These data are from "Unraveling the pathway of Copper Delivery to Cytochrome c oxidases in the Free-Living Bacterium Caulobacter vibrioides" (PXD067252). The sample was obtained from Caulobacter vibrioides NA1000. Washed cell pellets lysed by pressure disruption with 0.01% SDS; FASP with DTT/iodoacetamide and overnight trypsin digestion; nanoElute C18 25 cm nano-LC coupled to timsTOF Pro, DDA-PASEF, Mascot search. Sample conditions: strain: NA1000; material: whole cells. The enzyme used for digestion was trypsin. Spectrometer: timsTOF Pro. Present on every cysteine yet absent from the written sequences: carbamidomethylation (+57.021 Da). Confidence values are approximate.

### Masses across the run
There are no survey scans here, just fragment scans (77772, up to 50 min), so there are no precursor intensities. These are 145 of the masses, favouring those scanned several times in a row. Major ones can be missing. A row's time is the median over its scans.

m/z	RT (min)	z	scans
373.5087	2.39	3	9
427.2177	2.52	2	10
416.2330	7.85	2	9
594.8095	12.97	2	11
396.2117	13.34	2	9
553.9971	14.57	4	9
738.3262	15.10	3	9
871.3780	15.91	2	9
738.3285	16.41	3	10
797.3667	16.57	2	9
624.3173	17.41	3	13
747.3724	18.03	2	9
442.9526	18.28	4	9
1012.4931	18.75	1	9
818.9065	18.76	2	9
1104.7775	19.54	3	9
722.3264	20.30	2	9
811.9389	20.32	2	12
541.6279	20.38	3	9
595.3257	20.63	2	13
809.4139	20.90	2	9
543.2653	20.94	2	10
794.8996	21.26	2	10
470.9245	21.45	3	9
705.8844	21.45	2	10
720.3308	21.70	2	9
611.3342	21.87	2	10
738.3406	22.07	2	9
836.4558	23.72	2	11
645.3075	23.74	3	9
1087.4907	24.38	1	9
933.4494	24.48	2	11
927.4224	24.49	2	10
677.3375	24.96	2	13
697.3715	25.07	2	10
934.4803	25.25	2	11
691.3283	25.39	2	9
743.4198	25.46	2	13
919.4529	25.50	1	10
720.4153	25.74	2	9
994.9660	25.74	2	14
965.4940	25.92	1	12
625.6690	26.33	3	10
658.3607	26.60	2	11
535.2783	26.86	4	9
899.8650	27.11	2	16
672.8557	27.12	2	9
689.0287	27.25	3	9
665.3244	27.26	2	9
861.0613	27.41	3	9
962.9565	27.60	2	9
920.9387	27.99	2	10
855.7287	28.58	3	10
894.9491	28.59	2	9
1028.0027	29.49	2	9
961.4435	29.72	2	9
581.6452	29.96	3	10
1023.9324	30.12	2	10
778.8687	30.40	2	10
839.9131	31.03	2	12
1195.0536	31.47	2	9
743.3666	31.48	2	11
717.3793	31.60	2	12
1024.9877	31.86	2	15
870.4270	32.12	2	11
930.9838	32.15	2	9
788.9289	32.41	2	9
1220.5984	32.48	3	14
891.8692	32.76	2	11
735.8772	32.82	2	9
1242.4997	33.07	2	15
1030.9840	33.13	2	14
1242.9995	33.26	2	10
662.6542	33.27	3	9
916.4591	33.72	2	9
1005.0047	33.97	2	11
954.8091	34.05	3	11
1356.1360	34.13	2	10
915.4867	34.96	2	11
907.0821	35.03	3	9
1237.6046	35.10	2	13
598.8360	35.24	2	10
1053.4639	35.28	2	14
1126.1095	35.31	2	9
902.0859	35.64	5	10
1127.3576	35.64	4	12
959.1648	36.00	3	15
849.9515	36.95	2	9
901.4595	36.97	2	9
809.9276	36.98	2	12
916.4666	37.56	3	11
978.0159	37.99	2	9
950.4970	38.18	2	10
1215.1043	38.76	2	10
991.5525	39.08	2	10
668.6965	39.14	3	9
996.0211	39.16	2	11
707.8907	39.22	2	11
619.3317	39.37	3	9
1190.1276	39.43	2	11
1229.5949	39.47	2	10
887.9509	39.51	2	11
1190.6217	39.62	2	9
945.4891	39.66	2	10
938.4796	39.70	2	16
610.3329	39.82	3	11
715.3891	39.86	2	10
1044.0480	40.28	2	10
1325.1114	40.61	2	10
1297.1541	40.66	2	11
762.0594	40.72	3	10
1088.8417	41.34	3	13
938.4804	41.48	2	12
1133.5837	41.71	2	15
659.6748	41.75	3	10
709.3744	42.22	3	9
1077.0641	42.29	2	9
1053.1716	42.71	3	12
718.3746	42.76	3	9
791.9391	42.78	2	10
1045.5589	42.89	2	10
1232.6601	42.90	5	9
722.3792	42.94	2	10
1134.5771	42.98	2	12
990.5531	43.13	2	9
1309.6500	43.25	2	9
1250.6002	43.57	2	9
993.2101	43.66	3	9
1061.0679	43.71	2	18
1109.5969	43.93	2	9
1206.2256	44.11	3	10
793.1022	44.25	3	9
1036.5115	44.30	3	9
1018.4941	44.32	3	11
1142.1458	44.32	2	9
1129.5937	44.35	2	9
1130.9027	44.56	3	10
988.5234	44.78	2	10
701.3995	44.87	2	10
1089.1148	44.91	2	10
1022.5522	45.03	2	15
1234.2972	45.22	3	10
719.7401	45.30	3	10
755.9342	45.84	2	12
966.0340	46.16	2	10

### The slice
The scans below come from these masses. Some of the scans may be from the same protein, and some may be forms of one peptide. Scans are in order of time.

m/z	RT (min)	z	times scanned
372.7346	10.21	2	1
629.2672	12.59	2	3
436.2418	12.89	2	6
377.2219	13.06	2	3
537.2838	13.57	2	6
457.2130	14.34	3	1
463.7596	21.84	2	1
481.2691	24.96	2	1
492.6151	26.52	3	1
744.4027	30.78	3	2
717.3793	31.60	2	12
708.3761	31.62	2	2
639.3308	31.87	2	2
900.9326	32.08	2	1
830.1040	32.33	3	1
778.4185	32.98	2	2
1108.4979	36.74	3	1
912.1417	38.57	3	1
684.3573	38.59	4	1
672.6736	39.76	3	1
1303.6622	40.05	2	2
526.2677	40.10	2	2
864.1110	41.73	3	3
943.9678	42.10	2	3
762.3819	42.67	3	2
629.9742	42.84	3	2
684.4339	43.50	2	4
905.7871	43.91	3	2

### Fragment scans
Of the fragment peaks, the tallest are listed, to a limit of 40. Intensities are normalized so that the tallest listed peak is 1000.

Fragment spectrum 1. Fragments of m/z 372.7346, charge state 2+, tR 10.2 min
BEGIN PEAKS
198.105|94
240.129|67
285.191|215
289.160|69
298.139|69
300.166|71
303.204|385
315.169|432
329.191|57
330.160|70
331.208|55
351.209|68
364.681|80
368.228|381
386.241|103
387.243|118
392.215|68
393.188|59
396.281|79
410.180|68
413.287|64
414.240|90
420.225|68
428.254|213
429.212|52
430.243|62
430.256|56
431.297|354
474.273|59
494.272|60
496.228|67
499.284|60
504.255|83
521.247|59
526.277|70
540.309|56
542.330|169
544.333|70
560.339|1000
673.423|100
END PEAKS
Assigned peaks:
303.20	y_3
431.30	y_4
560.34	y_5
673.42	y_6
499.28	b_5
285.19	y_3-H2O
413.29	y_4-H2O
542.33	y_5-H2O
Peptide: AIEKGVK
How sure: 99%

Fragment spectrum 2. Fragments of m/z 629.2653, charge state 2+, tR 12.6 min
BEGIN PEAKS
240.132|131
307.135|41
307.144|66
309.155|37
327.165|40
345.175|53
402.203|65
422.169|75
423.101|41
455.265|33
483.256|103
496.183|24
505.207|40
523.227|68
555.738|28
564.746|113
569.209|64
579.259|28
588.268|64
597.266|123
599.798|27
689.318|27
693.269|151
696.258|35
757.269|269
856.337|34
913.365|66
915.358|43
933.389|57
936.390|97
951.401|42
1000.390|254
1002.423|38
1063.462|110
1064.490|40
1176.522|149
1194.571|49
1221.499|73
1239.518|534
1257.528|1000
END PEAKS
Assigned peaks:
307.14	y_2
422.17	y_3
569.21	y_4
757.27	y_6
856.34	y_7
913.37	y_8
1000.39	y_9
564.75	y_10++
345.18	b_3
402.20	b_4
689.32	b_7
951.40	b_9
505.21	y_4-CH4SO
693.27	y_6-CH4SO
936.39	y_9-CH4SO
1064.49	y_10-CH4SO
555.74	y_10-H2O++
240.13	b_2-H2O
327.17	b_3-H2O
483.26	b_5-H2O
933.39	b_9-H2O
597.27	precursor-CH4SO++
1257.53	precursor
423.10	int M[+15.9949]DC
Peptide: EKSGVGMM[+15.9949]DCK
How sure: 95%

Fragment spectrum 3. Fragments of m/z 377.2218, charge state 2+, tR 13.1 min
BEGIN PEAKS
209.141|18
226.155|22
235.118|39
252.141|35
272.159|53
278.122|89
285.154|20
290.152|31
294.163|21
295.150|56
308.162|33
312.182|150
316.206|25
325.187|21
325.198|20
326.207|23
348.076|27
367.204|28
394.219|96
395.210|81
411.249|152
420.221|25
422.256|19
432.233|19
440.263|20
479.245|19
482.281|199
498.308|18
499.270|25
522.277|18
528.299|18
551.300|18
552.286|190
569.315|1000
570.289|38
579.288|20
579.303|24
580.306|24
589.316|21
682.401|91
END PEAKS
Assigned peaks:
312.18	y_2
411.25	y_3
482.28	y_4
569.32	y_5
682.40	y_6
272.16	b_3
295.15	y_2-NH3
394.22	y_3-NH3
551.30	y_5-H2O
552.29	y_5-NH3
325.19	b_4-H2O
Peptide: ALSAVHR
How sure: 99%

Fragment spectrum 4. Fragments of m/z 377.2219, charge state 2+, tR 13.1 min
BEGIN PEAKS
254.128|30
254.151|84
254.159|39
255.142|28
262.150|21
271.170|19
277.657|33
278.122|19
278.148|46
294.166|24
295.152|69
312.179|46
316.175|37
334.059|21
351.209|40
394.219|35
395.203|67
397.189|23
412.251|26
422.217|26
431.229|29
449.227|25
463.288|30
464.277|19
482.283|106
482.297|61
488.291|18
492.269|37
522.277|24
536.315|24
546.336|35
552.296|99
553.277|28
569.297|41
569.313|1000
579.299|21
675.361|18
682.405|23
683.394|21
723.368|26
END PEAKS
Same precursor as scan 3 and at about the same time. Recurring here: scan 3's y_2, y_4, y_5 and y_6.
Assigned peaks:
312.18	y_2
482.28	y_4
569.31	y_5
682.41	y_6
294.17	y_2-H2O
295.15	y_2-NH3
394.22	y_3-NH3
552.30	y_5-NH3
254.15	b_3-H2O
395.20	int SAVH
Peptide: ALSAVHR
How sure: 98%

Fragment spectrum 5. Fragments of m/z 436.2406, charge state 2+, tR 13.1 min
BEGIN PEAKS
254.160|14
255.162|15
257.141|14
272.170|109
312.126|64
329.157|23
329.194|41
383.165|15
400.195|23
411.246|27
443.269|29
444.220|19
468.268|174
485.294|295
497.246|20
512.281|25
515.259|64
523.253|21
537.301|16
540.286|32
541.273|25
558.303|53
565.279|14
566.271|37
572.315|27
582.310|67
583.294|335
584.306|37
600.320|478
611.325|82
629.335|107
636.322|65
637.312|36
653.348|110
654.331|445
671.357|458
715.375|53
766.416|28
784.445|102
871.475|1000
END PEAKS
Assigned peaks:
272.17	y_2
485.29	y_4
671.36	y_6
784.45	y_7
600.32	b_6
254.16	y_2-H2O
411.25	y_3-NH3
468.27	y_4-NH3
654.33	y_6-NH3
582.31	b_6-H2O
583.29	b_6-NH3
572.32	a_6
871.48	precursor
329.16	int N[+0.9840]GR
400.20	int AN[+0.9840]GR
Peptide: SLAN[+0.9840]GRPR
How sure: 99%

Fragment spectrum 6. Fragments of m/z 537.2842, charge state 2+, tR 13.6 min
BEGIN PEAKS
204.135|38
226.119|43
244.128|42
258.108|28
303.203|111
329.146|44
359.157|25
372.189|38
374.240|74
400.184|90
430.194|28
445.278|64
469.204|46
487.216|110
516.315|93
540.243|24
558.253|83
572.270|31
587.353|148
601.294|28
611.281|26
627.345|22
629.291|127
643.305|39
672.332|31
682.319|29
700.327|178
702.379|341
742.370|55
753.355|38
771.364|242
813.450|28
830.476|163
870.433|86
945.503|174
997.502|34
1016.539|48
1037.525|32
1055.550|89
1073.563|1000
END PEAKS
Assigned peaks:
204.14	y_2
303.20	y_3
374.24	y_4
445.28	y_5
516.32	y_6
587.35	y_7
702.38	y_8
830.48	y_9
945.50	y_10
1016.54	y_11
372.19	b_4
487.22	b_5
558.25	b_6
629.29	b_7
700.33	b_8
771.36	b_9
870.43	b_10
813.45	y_9-NH3
469.20	b_5-H2O
540.24	b_6-H2O
611.28	b_7-H2O
682.32	b_8-H2O
753.36	b_9-H2O
601.29	a_7
672.33	a_8
1073.56	precursor
244.13	int DK
258.11	int DAA
329.15	int DAAA
359.16	int DKD
430.19	int ADKD
Peptide: GADKDAAAAVGK
How sure: 99%

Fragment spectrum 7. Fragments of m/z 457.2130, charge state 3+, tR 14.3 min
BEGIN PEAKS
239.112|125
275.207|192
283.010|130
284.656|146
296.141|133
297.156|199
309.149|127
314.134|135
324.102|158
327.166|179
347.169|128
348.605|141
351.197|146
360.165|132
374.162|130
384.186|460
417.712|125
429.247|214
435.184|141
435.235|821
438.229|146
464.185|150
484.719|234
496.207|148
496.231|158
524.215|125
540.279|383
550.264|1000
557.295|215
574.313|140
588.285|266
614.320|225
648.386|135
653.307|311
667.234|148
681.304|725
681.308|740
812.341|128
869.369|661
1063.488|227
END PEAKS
Assigned peaks:
275.21	y_2
435.24	y_3
550.26	y_4
681.31	y_5
812.34	y_6
869.37	y_7
435.18	y_7++
484.72	y_8++
327.17	b_3-H2O
384.19	b_4-H2O
540.28	b_6-H2O
Peptide: EKSGVGMMDCKK
How sure: 99%

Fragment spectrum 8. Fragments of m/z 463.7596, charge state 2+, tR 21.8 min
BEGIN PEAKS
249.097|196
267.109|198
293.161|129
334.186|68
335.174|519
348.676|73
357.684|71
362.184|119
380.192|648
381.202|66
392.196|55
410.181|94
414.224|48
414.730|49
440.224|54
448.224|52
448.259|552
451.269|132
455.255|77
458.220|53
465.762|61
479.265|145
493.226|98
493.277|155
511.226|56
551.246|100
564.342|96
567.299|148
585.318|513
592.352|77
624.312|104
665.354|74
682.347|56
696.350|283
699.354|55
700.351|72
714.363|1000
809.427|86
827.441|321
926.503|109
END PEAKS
Assigned peaks:
335.17	y_3
448.26	y_4
585.32	y_5
293.16	y_5++
714.36	y_6
357.68	y_6++
827.44	y_7
414.22	y_7++
479.27	b_4
592.35	b_5
696.35	y_6-H2O
348.68	y_6-H2O++
809.43	y_7-H2O
451.27	a_4
455.26	precursor-NH3++
249.10	int EH-H2O
267.11	int EH
362.18	int IEH-H2O
380.19	int IEH
493.28	int IEHL
Peptide: VIEHLMGK
How sure: 99%

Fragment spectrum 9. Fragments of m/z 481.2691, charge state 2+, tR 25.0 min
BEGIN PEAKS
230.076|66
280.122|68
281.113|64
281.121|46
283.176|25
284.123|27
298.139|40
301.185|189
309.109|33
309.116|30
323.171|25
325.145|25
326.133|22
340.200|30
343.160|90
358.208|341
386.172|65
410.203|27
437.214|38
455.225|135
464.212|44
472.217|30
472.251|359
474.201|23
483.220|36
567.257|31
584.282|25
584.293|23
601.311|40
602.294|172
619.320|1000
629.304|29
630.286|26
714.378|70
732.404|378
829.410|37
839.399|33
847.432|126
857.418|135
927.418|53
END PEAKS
Assigned peaks: nothing assigned
Peptide: no confident match
Part of the spectrum fits: NDIFNGPGK, charge 2, m/z 481.24; its peaks: b_2 230.08, y_3 301.19, b_3 343.16, y_4 358.21, y_5 472.25, y_6 619.32, y_7 732.40, y_8 847.43

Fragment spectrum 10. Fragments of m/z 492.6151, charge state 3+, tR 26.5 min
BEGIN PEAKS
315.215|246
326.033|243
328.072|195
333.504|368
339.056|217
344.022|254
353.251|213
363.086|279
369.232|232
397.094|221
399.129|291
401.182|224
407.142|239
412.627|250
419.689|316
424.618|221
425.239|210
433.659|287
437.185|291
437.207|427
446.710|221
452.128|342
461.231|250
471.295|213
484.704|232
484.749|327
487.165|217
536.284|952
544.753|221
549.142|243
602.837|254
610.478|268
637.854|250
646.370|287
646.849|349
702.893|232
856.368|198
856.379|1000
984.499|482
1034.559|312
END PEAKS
Assigned peaks:
437.21	y_3
536.28	y_4
1034.56	y_9
702.89	y_12++
425.24	b_4-NH3
Peptide: AIEKGVKDVVFDR
How sure: 90%

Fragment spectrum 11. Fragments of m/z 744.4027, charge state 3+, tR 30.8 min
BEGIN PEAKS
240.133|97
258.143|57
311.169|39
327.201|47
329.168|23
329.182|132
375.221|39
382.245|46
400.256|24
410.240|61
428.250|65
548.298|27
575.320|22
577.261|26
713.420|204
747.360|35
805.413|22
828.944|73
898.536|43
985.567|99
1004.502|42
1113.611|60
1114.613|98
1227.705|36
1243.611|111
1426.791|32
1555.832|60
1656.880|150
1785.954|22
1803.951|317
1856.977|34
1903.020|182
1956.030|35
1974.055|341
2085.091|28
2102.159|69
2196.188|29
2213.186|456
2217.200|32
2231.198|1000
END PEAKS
Assigned peaks:
375.22	y_3
713.42	y_7
898.54	y_9
985.57	y_10
1114.61	y_11
1227.71	y_12
1426.79	y_14
1555.83	y_15
1656.88	y_16
828.94	y_16++
1803.95	y_17
1903.02	y_18
1974.06	y_19
2102.16	y_20
258.14	b_2
329.18	b_3
428.25	b_4
575.32	b_5
805.41	b_7
1004.50	b_9
1856.98	b_18
1956.03	b_19
2085.09	b_20
1785.95	y_17-H2O
240.13	b_2-H2O
311.17	b_3-H2O
410.24	b_4-H2O
400.26	a_4
2231.20	precursor
Peptide: EKAVFTEQALESGKPAAVVEK
How sure: 99%

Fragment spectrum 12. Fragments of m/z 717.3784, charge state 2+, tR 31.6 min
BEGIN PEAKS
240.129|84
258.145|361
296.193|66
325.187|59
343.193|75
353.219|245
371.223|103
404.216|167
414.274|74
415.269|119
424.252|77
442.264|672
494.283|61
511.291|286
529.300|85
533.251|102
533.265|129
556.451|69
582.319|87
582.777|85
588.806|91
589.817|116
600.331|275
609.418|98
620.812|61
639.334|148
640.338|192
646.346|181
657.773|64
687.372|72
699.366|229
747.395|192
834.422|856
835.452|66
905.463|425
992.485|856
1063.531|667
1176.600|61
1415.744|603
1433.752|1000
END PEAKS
Assigned peaks:
404.22	y_4
533.25	y_5
646.35	y_6
747.40	y_7
834.42	y_8
905.46	y_9
992.49	y_10
1063.53	y_11
1176.60	y_12
588.81	y_12++
639.33	y_13++
258.15	b_3
371.22	b_4
442.26	b_5
529.30	b_6
600.33	b_7
687.37	b_8
353.22	b_4-H2O
424.25	b_5-H2O
511.29	b_6-H2O
582.32	b_7-H2O
414.27	a_5
1433.75	precursor
Peptide: GVTLASASTLEAEGK
How sure: 99%

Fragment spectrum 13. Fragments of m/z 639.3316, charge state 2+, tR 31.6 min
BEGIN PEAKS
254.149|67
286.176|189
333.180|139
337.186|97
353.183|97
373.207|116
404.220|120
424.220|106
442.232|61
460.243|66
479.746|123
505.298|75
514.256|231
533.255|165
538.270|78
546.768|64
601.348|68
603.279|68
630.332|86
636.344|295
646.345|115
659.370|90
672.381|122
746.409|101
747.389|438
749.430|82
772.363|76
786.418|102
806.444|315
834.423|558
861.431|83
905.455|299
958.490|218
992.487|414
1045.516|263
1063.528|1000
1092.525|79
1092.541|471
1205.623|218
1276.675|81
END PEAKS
Compared with scan 12, the neutral mass is about 156.09 Da lighter. The peaks in common include scan 12's y_4, y_5, y_6, y_7, y_8, y_9, y_10 and y_11. Shifted by that mass: that scan's b_5 to 286.18 (b_3 here), b_6 to 373.21 (b_4 here).
Assigned peaks:
333.18	y_3
404.22	y_4
533.26	y_5
646.35	y_6
747.39	y_7
834.42	y_8
905.46	y_9
992.49	y_10
1063.53	y_11
286.18	b_3
373.21	b_4
1045.52	y_11-H2O
630.33	precursor-H2O++
Peptide: TLASASTLEAEGK
How sure: 99%

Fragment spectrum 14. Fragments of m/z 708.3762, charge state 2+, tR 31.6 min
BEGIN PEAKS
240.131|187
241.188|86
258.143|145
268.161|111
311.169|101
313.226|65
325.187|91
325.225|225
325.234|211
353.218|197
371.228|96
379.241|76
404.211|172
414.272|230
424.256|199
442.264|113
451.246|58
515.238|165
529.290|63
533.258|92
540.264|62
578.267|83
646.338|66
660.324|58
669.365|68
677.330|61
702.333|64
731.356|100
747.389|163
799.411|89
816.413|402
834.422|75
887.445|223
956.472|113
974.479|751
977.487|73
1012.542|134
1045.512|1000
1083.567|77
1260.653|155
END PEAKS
Relative to scan 12, the neutral mass is about 18.00 Da lighter. The peaks in common include scan 12's b_3, b_4, b_5, b_6, y_4, y_5, y_6 and y_7. Shifted by that mass: scan 12's b_8 to 669.37, y_8 to 816.41, y_9 to 887.45, y_10 to 974.48, y_11 to 1045.51.
Assigned peaks:
404.21	y_4
533.26	y_5
646.34	y_6
747.39	y_7
816.41	y_8
887.45	y_9
974.48	y_10
1045.51	y_11
258.14	b_3
371.23	b_4
442.26	b_5
529.29	b_6
669.37	b_8
1012.54	b_11
1083.57	b_12
515.24	y_5-H2O
956.47	y_10-H2O
240.13	b_3-H2O
353.22	b_4-H2O
424.26	b_5-H2O
414.27	a_5
Peptide: GVTLASAS[-18.0106]TLEAEGK
How sure: 85%

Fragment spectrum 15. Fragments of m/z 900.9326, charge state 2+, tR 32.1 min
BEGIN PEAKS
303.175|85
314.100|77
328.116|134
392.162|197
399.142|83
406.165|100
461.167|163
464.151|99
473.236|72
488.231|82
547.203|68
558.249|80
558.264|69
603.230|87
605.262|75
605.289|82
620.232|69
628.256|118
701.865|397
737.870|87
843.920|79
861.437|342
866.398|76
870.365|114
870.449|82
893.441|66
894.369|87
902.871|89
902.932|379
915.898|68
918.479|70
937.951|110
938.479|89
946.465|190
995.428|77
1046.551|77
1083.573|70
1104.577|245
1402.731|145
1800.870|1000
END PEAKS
Assigned peaks:
1046.55	y_10
1402.73	y_14
701.87	y_14++
328.12	b_3
Peptide: DPDAPAMGALTGTQTQAR
How sure: 60%

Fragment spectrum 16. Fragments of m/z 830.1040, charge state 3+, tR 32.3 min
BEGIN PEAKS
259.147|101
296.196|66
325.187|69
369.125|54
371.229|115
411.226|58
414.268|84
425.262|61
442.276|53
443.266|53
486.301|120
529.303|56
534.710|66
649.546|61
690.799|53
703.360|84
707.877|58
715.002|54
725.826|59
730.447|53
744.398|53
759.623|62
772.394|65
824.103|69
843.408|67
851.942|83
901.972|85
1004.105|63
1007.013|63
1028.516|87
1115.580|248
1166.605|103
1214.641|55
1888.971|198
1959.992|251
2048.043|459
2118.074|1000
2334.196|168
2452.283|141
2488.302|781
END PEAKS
Compared with scan 12, this peptide measures about 1054.55 Da heavier. Shared peaks include that scan's b_4 and b_6. Moved by the same mass, divided by the ion's charge: that scan's y_8 to 1888.97 (y_20 here), y_9 to 1959.99 (y_21 here), y_11 to 2118.07 (y_23 here), y_13++ to 1166.61 (y_25++ here).
Assigned peaks:
1888.97	y_20
1959.99	y_21
2118.07	y_23
1166.61	y_25++
371.23	b_4
529.30	b_6
772.39	b_17++
824.10	precursor-H2O+++
2488.30	precursor
Peptide: GVTLASASTLEAEGKGADKDAAAAVGK
How sure: 60%

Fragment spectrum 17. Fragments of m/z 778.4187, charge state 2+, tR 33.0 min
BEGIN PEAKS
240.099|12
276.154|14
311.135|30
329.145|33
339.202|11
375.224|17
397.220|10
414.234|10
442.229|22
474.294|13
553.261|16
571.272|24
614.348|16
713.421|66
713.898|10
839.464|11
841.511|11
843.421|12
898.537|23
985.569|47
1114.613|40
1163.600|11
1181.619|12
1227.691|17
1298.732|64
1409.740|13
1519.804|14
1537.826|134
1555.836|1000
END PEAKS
Relative to scan 11, this peptide measures about 675.36 Da lighter. Recurring here: that scan's y_3, y_7, y_9, y_10, y_11 and y_12. Shifted by that mass: scan 11's b_9 to 329.15 (b_3 here), b_18 to 1181.62 (b_12 here), b_20 to 1409.74 (b_14 here).
Assigned peaks:
276.15	y_2
375.22	y_3
474.29	y_4
713.42	y_7
841.51	y_8
898.54	y_9
985.57	y_10
1114.61	y_11
1227.69	y_12
614.35	y_12++
1298.73	y_13
713.90	y_14++
329.15	b_3
442.23	b_4
571.27	b_5
843.42	b_8
1181.62	b_12
1409.74	b_14
240.10	b_2-H2O
311.14	b_3-H2O
553.26	b_5-H2O
1163.60	b_12-H2O
414.23	a_4
1555.84	precursor
339.20	int PAAV
Peptide: EQALESGKPAAVVEK
How sure: 99%

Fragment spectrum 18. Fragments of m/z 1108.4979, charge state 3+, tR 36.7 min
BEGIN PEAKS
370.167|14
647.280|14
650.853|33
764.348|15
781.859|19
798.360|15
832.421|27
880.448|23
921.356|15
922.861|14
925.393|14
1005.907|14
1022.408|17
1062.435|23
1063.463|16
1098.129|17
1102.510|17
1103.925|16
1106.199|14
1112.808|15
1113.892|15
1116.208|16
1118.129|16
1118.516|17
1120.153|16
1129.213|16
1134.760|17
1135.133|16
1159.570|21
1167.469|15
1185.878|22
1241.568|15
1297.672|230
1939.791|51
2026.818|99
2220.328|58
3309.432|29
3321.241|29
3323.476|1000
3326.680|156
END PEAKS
Assigned peaks:
832.42	y_8
1297.67	y_13
1939.79	b_17
2026.82	b_18
1062.44	b_19++
1102.51	precursor-H2O+++
3323.48	precursor
Peptide: YFGEEGVGHCGVCDICVSPPTGIDATQAAQK
How sure: 60%

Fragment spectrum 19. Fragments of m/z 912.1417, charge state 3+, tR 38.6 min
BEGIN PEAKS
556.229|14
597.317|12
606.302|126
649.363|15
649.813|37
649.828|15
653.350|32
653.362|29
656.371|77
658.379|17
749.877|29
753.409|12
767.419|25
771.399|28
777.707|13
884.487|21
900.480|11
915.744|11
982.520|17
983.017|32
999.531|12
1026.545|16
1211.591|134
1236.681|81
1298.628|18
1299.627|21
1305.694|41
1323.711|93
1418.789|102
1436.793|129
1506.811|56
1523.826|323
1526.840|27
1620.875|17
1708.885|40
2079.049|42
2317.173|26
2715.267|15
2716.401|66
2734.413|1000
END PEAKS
Assigned peaks:
656.37	y_6
771.40	y_7
884.49	y_8
1211.59	y_11
606.30	y_11++
1298.63	y_12
649.81	y_12++
749.88	y_14++
1708.89	y_16
597.32	b_5
767.42	b_7
1026.55	b_10
1236.68	b_12
1323.71	b_13
1436.79	b_14
1523.83	b_15
1620.88	b_16
982.52	b_19++
2079.05	b_20
1305.69	b_13-H2O
653.35	b_13-H2O++
1418.79	b_14-H2O
1506.81	b_15-NH3
753.41	b_15-H2O++
2734.41	precursor
556.23	int PDDLD
983.02	b_19++ isotope
1299.63	y_12 isotope
Peptide: KIAM[+15.9949]HVAATSPLSLSPDDLDPAAIER
How sure: 90%

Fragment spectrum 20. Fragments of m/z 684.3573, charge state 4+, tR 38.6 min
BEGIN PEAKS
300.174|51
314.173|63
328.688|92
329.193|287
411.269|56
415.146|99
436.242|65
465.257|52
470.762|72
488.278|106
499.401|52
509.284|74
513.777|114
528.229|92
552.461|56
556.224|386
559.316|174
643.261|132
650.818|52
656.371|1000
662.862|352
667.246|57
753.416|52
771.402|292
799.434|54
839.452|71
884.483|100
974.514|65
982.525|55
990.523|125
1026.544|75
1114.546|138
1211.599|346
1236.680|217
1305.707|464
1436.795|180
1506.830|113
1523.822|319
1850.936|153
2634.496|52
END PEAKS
Same neutral mass as scan 19, at another charge and at about the same time. Shared peaks include scan 19's b_12, b_14, b_15, b_19++, y_6, y_7, y_8 and y_11.
Assigned peaks:
488.28	y_4
559.32	y_5
656.37	y_6
328.69	y_6++
771.40	y_7
884.48	y_8
1114.55	y_10
1211.60	y_11
1026.54	b_10
513.78	b_10++
1236.68	b_12
1436.80	b_14
1523.82	b_15
1850.94	b_18
982.53	b_19++
1305.71	b_13-H2O
753.42	b_15-H2O++
314.17	int AIE
415.15	int SPDD
556.22	int PDDLD
Peptide: KIAM[+15.9949]HVAATSPLSLSPDDLDPAAIER
How sure: 90%

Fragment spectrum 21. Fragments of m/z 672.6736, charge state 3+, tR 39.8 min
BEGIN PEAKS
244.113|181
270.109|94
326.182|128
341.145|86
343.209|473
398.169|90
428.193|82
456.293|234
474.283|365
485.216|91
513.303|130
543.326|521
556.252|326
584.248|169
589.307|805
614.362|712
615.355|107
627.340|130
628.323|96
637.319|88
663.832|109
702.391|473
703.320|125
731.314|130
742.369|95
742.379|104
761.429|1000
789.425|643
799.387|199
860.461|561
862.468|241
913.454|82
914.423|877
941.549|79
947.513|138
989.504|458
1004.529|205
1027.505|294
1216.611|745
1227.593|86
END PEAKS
Assigned peaks:
474.28	y_3
589.31	y_4
702.39	y_5
789.43	y_6
860.46	y_7
989.50	y_8
513.30	b_5
627.34	b_6
742.37	b_7
799.39	b_8
914.42	b_9
1027.51	b_10
1227.59	b_12
Peptide: KALAENN[+0.9840]GDIEASIDWLR
How sure: 90%
Other candidates: KALAEN[+0.9840]NGDIEASIDWLR [5%]
These differ only in where the modification sits.

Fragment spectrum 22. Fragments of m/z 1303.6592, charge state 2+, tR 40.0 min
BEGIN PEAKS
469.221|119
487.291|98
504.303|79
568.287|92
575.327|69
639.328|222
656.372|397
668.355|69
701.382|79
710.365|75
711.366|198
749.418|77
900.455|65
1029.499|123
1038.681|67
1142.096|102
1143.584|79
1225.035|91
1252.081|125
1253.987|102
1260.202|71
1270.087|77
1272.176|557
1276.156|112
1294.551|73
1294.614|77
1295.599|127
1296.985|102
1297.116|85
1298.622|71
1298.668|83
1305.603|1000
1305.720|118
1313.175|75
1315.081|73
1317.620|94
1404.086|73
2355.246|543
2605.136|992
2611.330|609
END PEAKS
Against scan 19, the neutral mass is about 128.10 Da lighter. Recurring here: that scan's y_6 and y_12. Shifted by that mass: scan 19's b_5 to 469.22 (b_4 here), b_7 to 639.33 (b_6 here).
Assigned peaks:
656.37	y_6
1298.62	y_12
469.22	b_4
568.29	b_5
639.33	b_6
710.37	b_7
575.33	b_6-CH4SO
Peptide: IAM[+15.9949]HVAATSPLSLSPDDLDPAAIER
How sure: 90%

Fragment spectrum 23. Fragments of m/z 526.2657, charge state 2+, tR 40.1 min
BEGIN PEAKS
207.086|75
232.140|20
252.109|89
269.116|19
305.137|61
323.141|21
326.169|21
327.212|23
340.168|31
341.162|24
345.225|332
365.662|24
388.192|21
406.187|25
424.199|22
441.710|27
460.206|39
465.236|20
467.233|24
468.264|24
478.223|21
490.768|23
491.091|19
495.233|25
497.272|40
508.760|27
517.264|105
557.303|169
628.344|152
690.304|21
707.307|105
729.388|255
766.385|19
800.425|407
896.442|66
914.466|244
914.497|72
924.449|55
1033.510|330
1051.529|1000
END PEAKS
Assigned peaks:
232.14	y_2
345.23	y_3
557.30	y_5
628.34	y_6
729.39	y_7
800.43	y_8
914.47	y_9
252.11	b_2
323.14	b_3
424.20	b_4
495.23	b_5
707.31	b_7
327.21	y_3-H2O
305.14	b_3-H2O
406.19	b_4-H2O
467.23	a_5
517.26	precursor-H2O++
1051.53	precursor
326.17	int PDL
Peptide: HNATAPDLGR
How sure: 99%

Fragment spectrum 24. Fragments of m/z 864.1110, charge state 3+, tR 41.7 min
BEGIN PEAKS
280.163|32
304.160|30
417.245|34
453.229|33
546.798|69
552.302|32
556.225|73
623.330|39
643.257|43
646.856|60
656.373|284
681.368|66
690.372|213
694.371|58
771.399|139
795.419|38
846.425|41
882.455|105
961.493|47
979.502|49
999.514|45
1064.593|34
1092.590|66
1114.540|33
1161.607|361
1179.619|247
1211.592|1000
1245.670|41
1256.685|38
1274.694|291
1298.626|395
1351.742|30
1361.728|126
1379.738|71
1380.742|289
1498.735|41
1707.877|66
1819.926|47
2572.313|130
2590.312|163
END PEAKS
Against scan 22, the neutral mass is about 15.99 Da lighter. Recurring here: that scan's y_6 and y_12. Moved by the same mass: that scan's b_4 to 453.23, b_5 to 552.30, b_6 to 623.33, b_7 to 694.37.
Assigned peaks:
304.16	y_2
417.25	y_3
280.16	y_5++
656.37	y_6
771.40	y_7
999.51	y_9
1114.54	y_10
1211.59	y_11
1298.63	y_12
1498.74	y_14
453.23	b_4
552.30	b_5
623.33	b_6
694.37	b_7
795.42	b_8
882.46	b_9
979.50	b_10
1092.59	b_11
546.80	b_11++
1179.62	b_12
646.86	b_13++
1379.74	b_14
690.37	b_14++
1819.93	b_18
846.43	y_16-NH3++
961.49	b_10-H2O
1161.61	b_12-H2O
1274.69	b_13-H2O
1361.73	b_14-H2O
681.37	b_14-H2O++
1064.59	a_11
1351.74	a_14
2590.31	precursor
556.23	int PDDLD
Peptide: IAMHVAATSPLSLSPDDLDPAAIER
How sure: 99%

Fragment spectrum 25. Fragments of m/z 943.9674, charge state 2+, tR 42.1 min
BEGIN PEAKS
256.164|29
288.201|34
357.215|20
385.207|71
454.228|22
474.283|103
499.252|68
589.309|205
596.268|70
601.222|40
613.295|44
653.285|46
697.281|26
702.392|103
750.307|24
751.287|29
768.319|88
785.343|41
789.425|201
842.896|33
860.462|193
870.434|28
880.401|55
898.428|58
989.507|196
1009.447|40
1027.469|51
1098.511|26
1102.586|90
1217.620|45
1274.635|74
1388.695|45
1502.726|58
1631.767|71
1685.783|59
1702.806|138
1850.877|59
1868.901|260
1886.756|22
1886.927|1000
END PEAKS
Against scan 21, the neutral mass is about 129.08 Da lighter. Recurring here: that scan's y_3, y_4, y_5, y_6, y_7 and y_8. Moved by the same mass: scan 21's b_7 to 613.30 (b_6 here), b_9 to 785.34 (b_8 here), b_10 to 898.43 (b_9 here), b_12 to 1098.51 (b_11 here).
Assigned peaks:
288.20	y_2
474.28	y_3
589.31	y_4
702.39	y_5
789.43	y_6
860.46	y_7
989.51	y_8
1102.59	y_9
1217.62	y_10
1274.64	y_11
1388.70	y_12
1502.73	y_13
1631.77	y_14
1702.81	y_15
256.16	b_3
385.21	b_4
499.25	b_5
613.30	b_6
785.34	b_8
898.43	b_9
1027.47	b_10
1098.51	b_11
1685.78	y_15-NH3
842.90	y_15-H2O++
596.27	b_6-NH3
653.29	b_7-NH3
768.32	b_8-NH3
357.22	a_4
870.43	a_9
1886.93	precursor
Peptide: ALAENNGDIEASIDWLR
How sure: 99%

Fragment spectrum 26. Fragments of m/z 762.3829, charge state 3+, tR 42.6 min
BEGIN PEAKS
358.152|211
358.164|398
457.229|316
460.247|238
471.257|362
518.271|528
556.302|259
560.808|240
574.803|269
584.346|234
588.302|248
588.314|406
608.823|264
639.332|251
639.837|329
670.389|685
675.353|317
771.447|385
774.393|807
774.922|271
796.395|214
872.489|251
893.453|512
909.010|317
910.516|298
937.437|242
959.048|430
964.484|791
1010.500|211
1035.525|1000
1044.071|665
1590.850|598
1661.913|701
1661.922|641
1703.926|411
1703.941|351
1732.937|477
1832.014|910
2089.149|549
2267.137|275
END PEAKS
Assigned peaks:
460.25	y_4
588.31	y_5
774.39	y_6
937.44	y_7
796.40	b_7
893.45	b_8
964.48	b_9
1035.53	b_10
518.27	b_10++
574.80	b_11++
639.33	b_12++
639.84	b_12++ isotope
Peptide: YVIHADPPAAIEAYWQEVGR
How sure: 99%
Further peaks fit a co-eluting peptide: SLGNVIIPHELLETTPGEVIR, charge 3, m/z 763.09; its peaks: b_5 471.26, y_6 670.39, y_14 1590.85, y_15 1703.93

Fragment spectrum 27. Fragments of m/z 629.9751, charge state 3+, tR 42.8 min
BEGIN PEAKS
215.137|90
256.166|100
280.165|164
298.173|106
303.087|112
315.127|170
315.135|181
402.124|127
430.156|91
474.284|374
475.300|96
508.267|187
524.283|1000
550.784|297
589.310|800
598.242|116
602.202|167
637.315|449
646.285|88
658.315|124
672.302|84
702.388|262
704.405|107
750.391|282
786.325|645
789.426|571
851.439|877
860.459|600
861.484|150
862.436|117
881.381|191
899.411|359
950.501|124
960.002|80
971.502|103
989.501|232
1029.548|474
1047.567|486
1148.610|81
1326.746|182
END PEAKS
Compared with scan 25, this peptide measures about 0.98 Da heavier. Shared peaks include scan 25's b_3, y_3, y_4, y_5, y_6, y_7 and y_8. Moved by the same mass: that scan's b_8 to 786.33, b_9 to 899.41.
Assigned peaks:
474.28	y_3
589.31	y_4
702.39	y_5
789.43	y_6
860.46	y_7
989.50	y_8
256.17	b_3
786.33	b_8
899.41	b_9
971.50	y_8-H2O
315.13	int AEN
402.12	int NN[+0.9840]GD
430.16	int AENN[+0.9840]
Peptide: ALAENN[+0.9840]GDIEASIDWLR
How sure: 80%
Other candidates: ALAEN[+0.9840]NGDIEASIDWLR [15%]
These differ only in where the modification sits.

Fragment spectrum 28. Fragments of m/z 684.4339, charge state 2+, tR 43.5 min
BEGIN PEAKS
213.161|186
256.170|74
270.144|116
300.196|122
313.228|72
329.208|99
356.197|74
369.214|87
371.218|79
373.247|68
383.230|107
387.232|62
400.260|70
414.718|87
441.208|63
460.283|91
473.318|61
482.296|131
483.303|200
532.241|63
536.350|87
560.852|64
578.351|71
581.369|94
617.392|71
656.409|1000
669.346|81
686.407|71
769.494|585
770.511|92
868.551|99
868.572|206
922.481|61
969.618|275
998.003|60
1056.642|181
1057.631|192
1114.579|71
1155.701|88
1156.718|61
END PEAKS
Assigned peaks:
460.28	y_4
656.41	y_6
769.49	y_7
868.57	y_8
969.62	y_9
1056.64	y_10
1155.70	y_11
578.35	y_11++
213.16	b_2
482.30	b_5-H2O
581.37	b_6-H2O
Peptide: VLVSTVIPVLTAR
How sure: 99%

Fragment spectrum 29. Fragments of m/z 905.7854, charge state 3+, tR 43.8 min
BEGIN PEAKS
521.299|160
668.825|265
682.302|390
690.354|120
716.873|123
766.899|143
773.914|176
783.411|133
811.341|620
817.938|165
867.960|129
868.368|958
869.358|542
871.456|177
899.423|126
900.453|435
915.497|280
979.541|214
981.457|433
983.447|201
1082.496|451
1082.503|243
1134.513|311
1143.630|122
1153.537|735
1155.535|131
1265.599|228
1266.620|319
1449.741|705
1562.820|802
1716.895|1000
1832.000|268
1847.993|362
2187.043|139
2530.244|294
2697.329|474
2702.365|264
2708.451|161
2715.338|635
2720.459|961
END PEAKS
Assigned peaks:
682.30	y_5
811.34	y_6
868.37	y_7
981.46	y_8
1082.50	y_9
1153.54	y_10
1266.62	y_11
690.35	y_12++
668.83	b_13++
1449.74	b_14
1562.82	b_15
867.96	b_17++
1847.99	b_18
1716.90	b_17-H2O
915.50	b_18-H2O++
2715.34	precursor
Peptide: LAGGETVQDHLTNLIATIGENM[+15.9949]M[+15.9949]VR
How sure: 90%

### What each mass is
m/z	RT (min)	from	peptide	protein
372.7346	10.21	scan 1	AIEKGVK	rplR
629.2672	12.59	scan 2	EKSGVGMM[+15.9949]DCK	tsf
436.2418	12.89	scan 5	SLAN[+0.9840]GRPR	rplR
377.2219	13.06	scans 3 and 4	ALSAVHR	DNA helicase RecQ (A0A0H3CDG4)
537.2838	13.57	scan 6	GADKDAAAAVGK	rplR
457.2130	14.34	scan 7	EKSGVGMMDCKK	tsf
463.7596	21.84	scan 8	VIEHLMGK	DNA helicase RecQ (A0A0H3CDG4)
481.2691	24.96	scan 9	unassigned	-
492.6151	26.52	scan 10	AIEKGVKDVVFDR	rplR
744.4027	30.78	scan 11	EKAVFTEQALESGKPAAVVEK	tsf
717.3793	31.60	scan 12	GVTLASASTLEAEGK	rplR
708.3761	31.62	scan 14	GVTLASAS[-18.0106]TLEAEGK	rplR
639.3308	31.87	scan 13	TLASASTLEAEGK	rplR
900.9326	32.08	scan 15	DPDAPAMGALTGTQTQAR (uncertain)	Acylamino-acid-releasing enzyme (A0A0H3CD46), if the peptide is right
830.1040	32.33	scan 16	GVTLASASTLEAEGKGADKDAAAAVGK (uncertain)	rplR, if the peptide is right
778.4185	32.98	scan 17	EQALESGKPAAVVEK	tsf
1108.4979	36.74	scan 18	YFGEEGVGHCGVCDICVSPPTGIDATQAAQK (uncertain)	DNA helicase RecQ (A0A0H3CDG4), if the peptide is right
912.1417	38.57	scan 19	KIAM[+15.9949]HVAATSPLSLSPDDLDPAAIER	tsf
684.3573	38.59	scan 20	KIAM[+15.9949]HVAATSPLSLSPDDLDPAAIER	tsf
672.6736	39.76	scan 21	KALAENN[+0.9840]GDIEASIDWLR (site uncertain)	tsf
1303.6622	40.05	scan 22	IAM[+15.9949]HVAATSPLSLSPDDLDPAAIER	tsf
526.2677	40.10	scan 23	HNATAPDLGR	tsf
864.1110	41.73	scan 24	IAMHVAATSPLSLSPDDLDPAAIER	tsf
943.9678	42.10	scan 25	ALAENNGDIEASIDWLR	tsf
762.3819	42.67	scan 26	YVIHADPPAAIEAYWQEVGR	DNA helicase RecQ (A0A0H3CDG4)
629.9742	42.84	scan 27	ALAENN[+0.9840]GDIEASIDWLR (site uncertain)	tsf
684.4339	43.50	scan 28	VLVSTVIPVLTAR	Undecaprenyl-phosphate beta-N-acetyl-D-fucosaminephosphotransferase (A0A0H3C8D9)
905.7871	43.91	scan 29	LAGGETVQDHLTNLIATIGENM[+15.9949]M[+15.9949]VR	tsf

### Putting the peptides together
- Scans 1, 5, 6, 10, 12, 13 and 14: 6 peptides of Large ribosomal subunit protein uL18 (rplR, B8H4F0). These scans cover residues 22-29, 49-75 and 81-93 of its 116 residues. Scan 16 may belong here too.
- Scans 2, 7, 11, 17, 19, 20, 21, 22, 23, 24, 25, 27 and 29: 10 peptides of Elongation factor Ts (tsf, B8GWS2). These scans cover residues 14-42, 119-143, 160-169 and 191-237 of its 312 residues.
- Scans 3, 4, 8 and 26: 3 peptides of DNA helicase RecQ (CCNA_03578, A0A0H3CDG4). These scans cover residues 308-327, 421-427 and 437-444 of its 615 residues. Scan 18 may belong here too.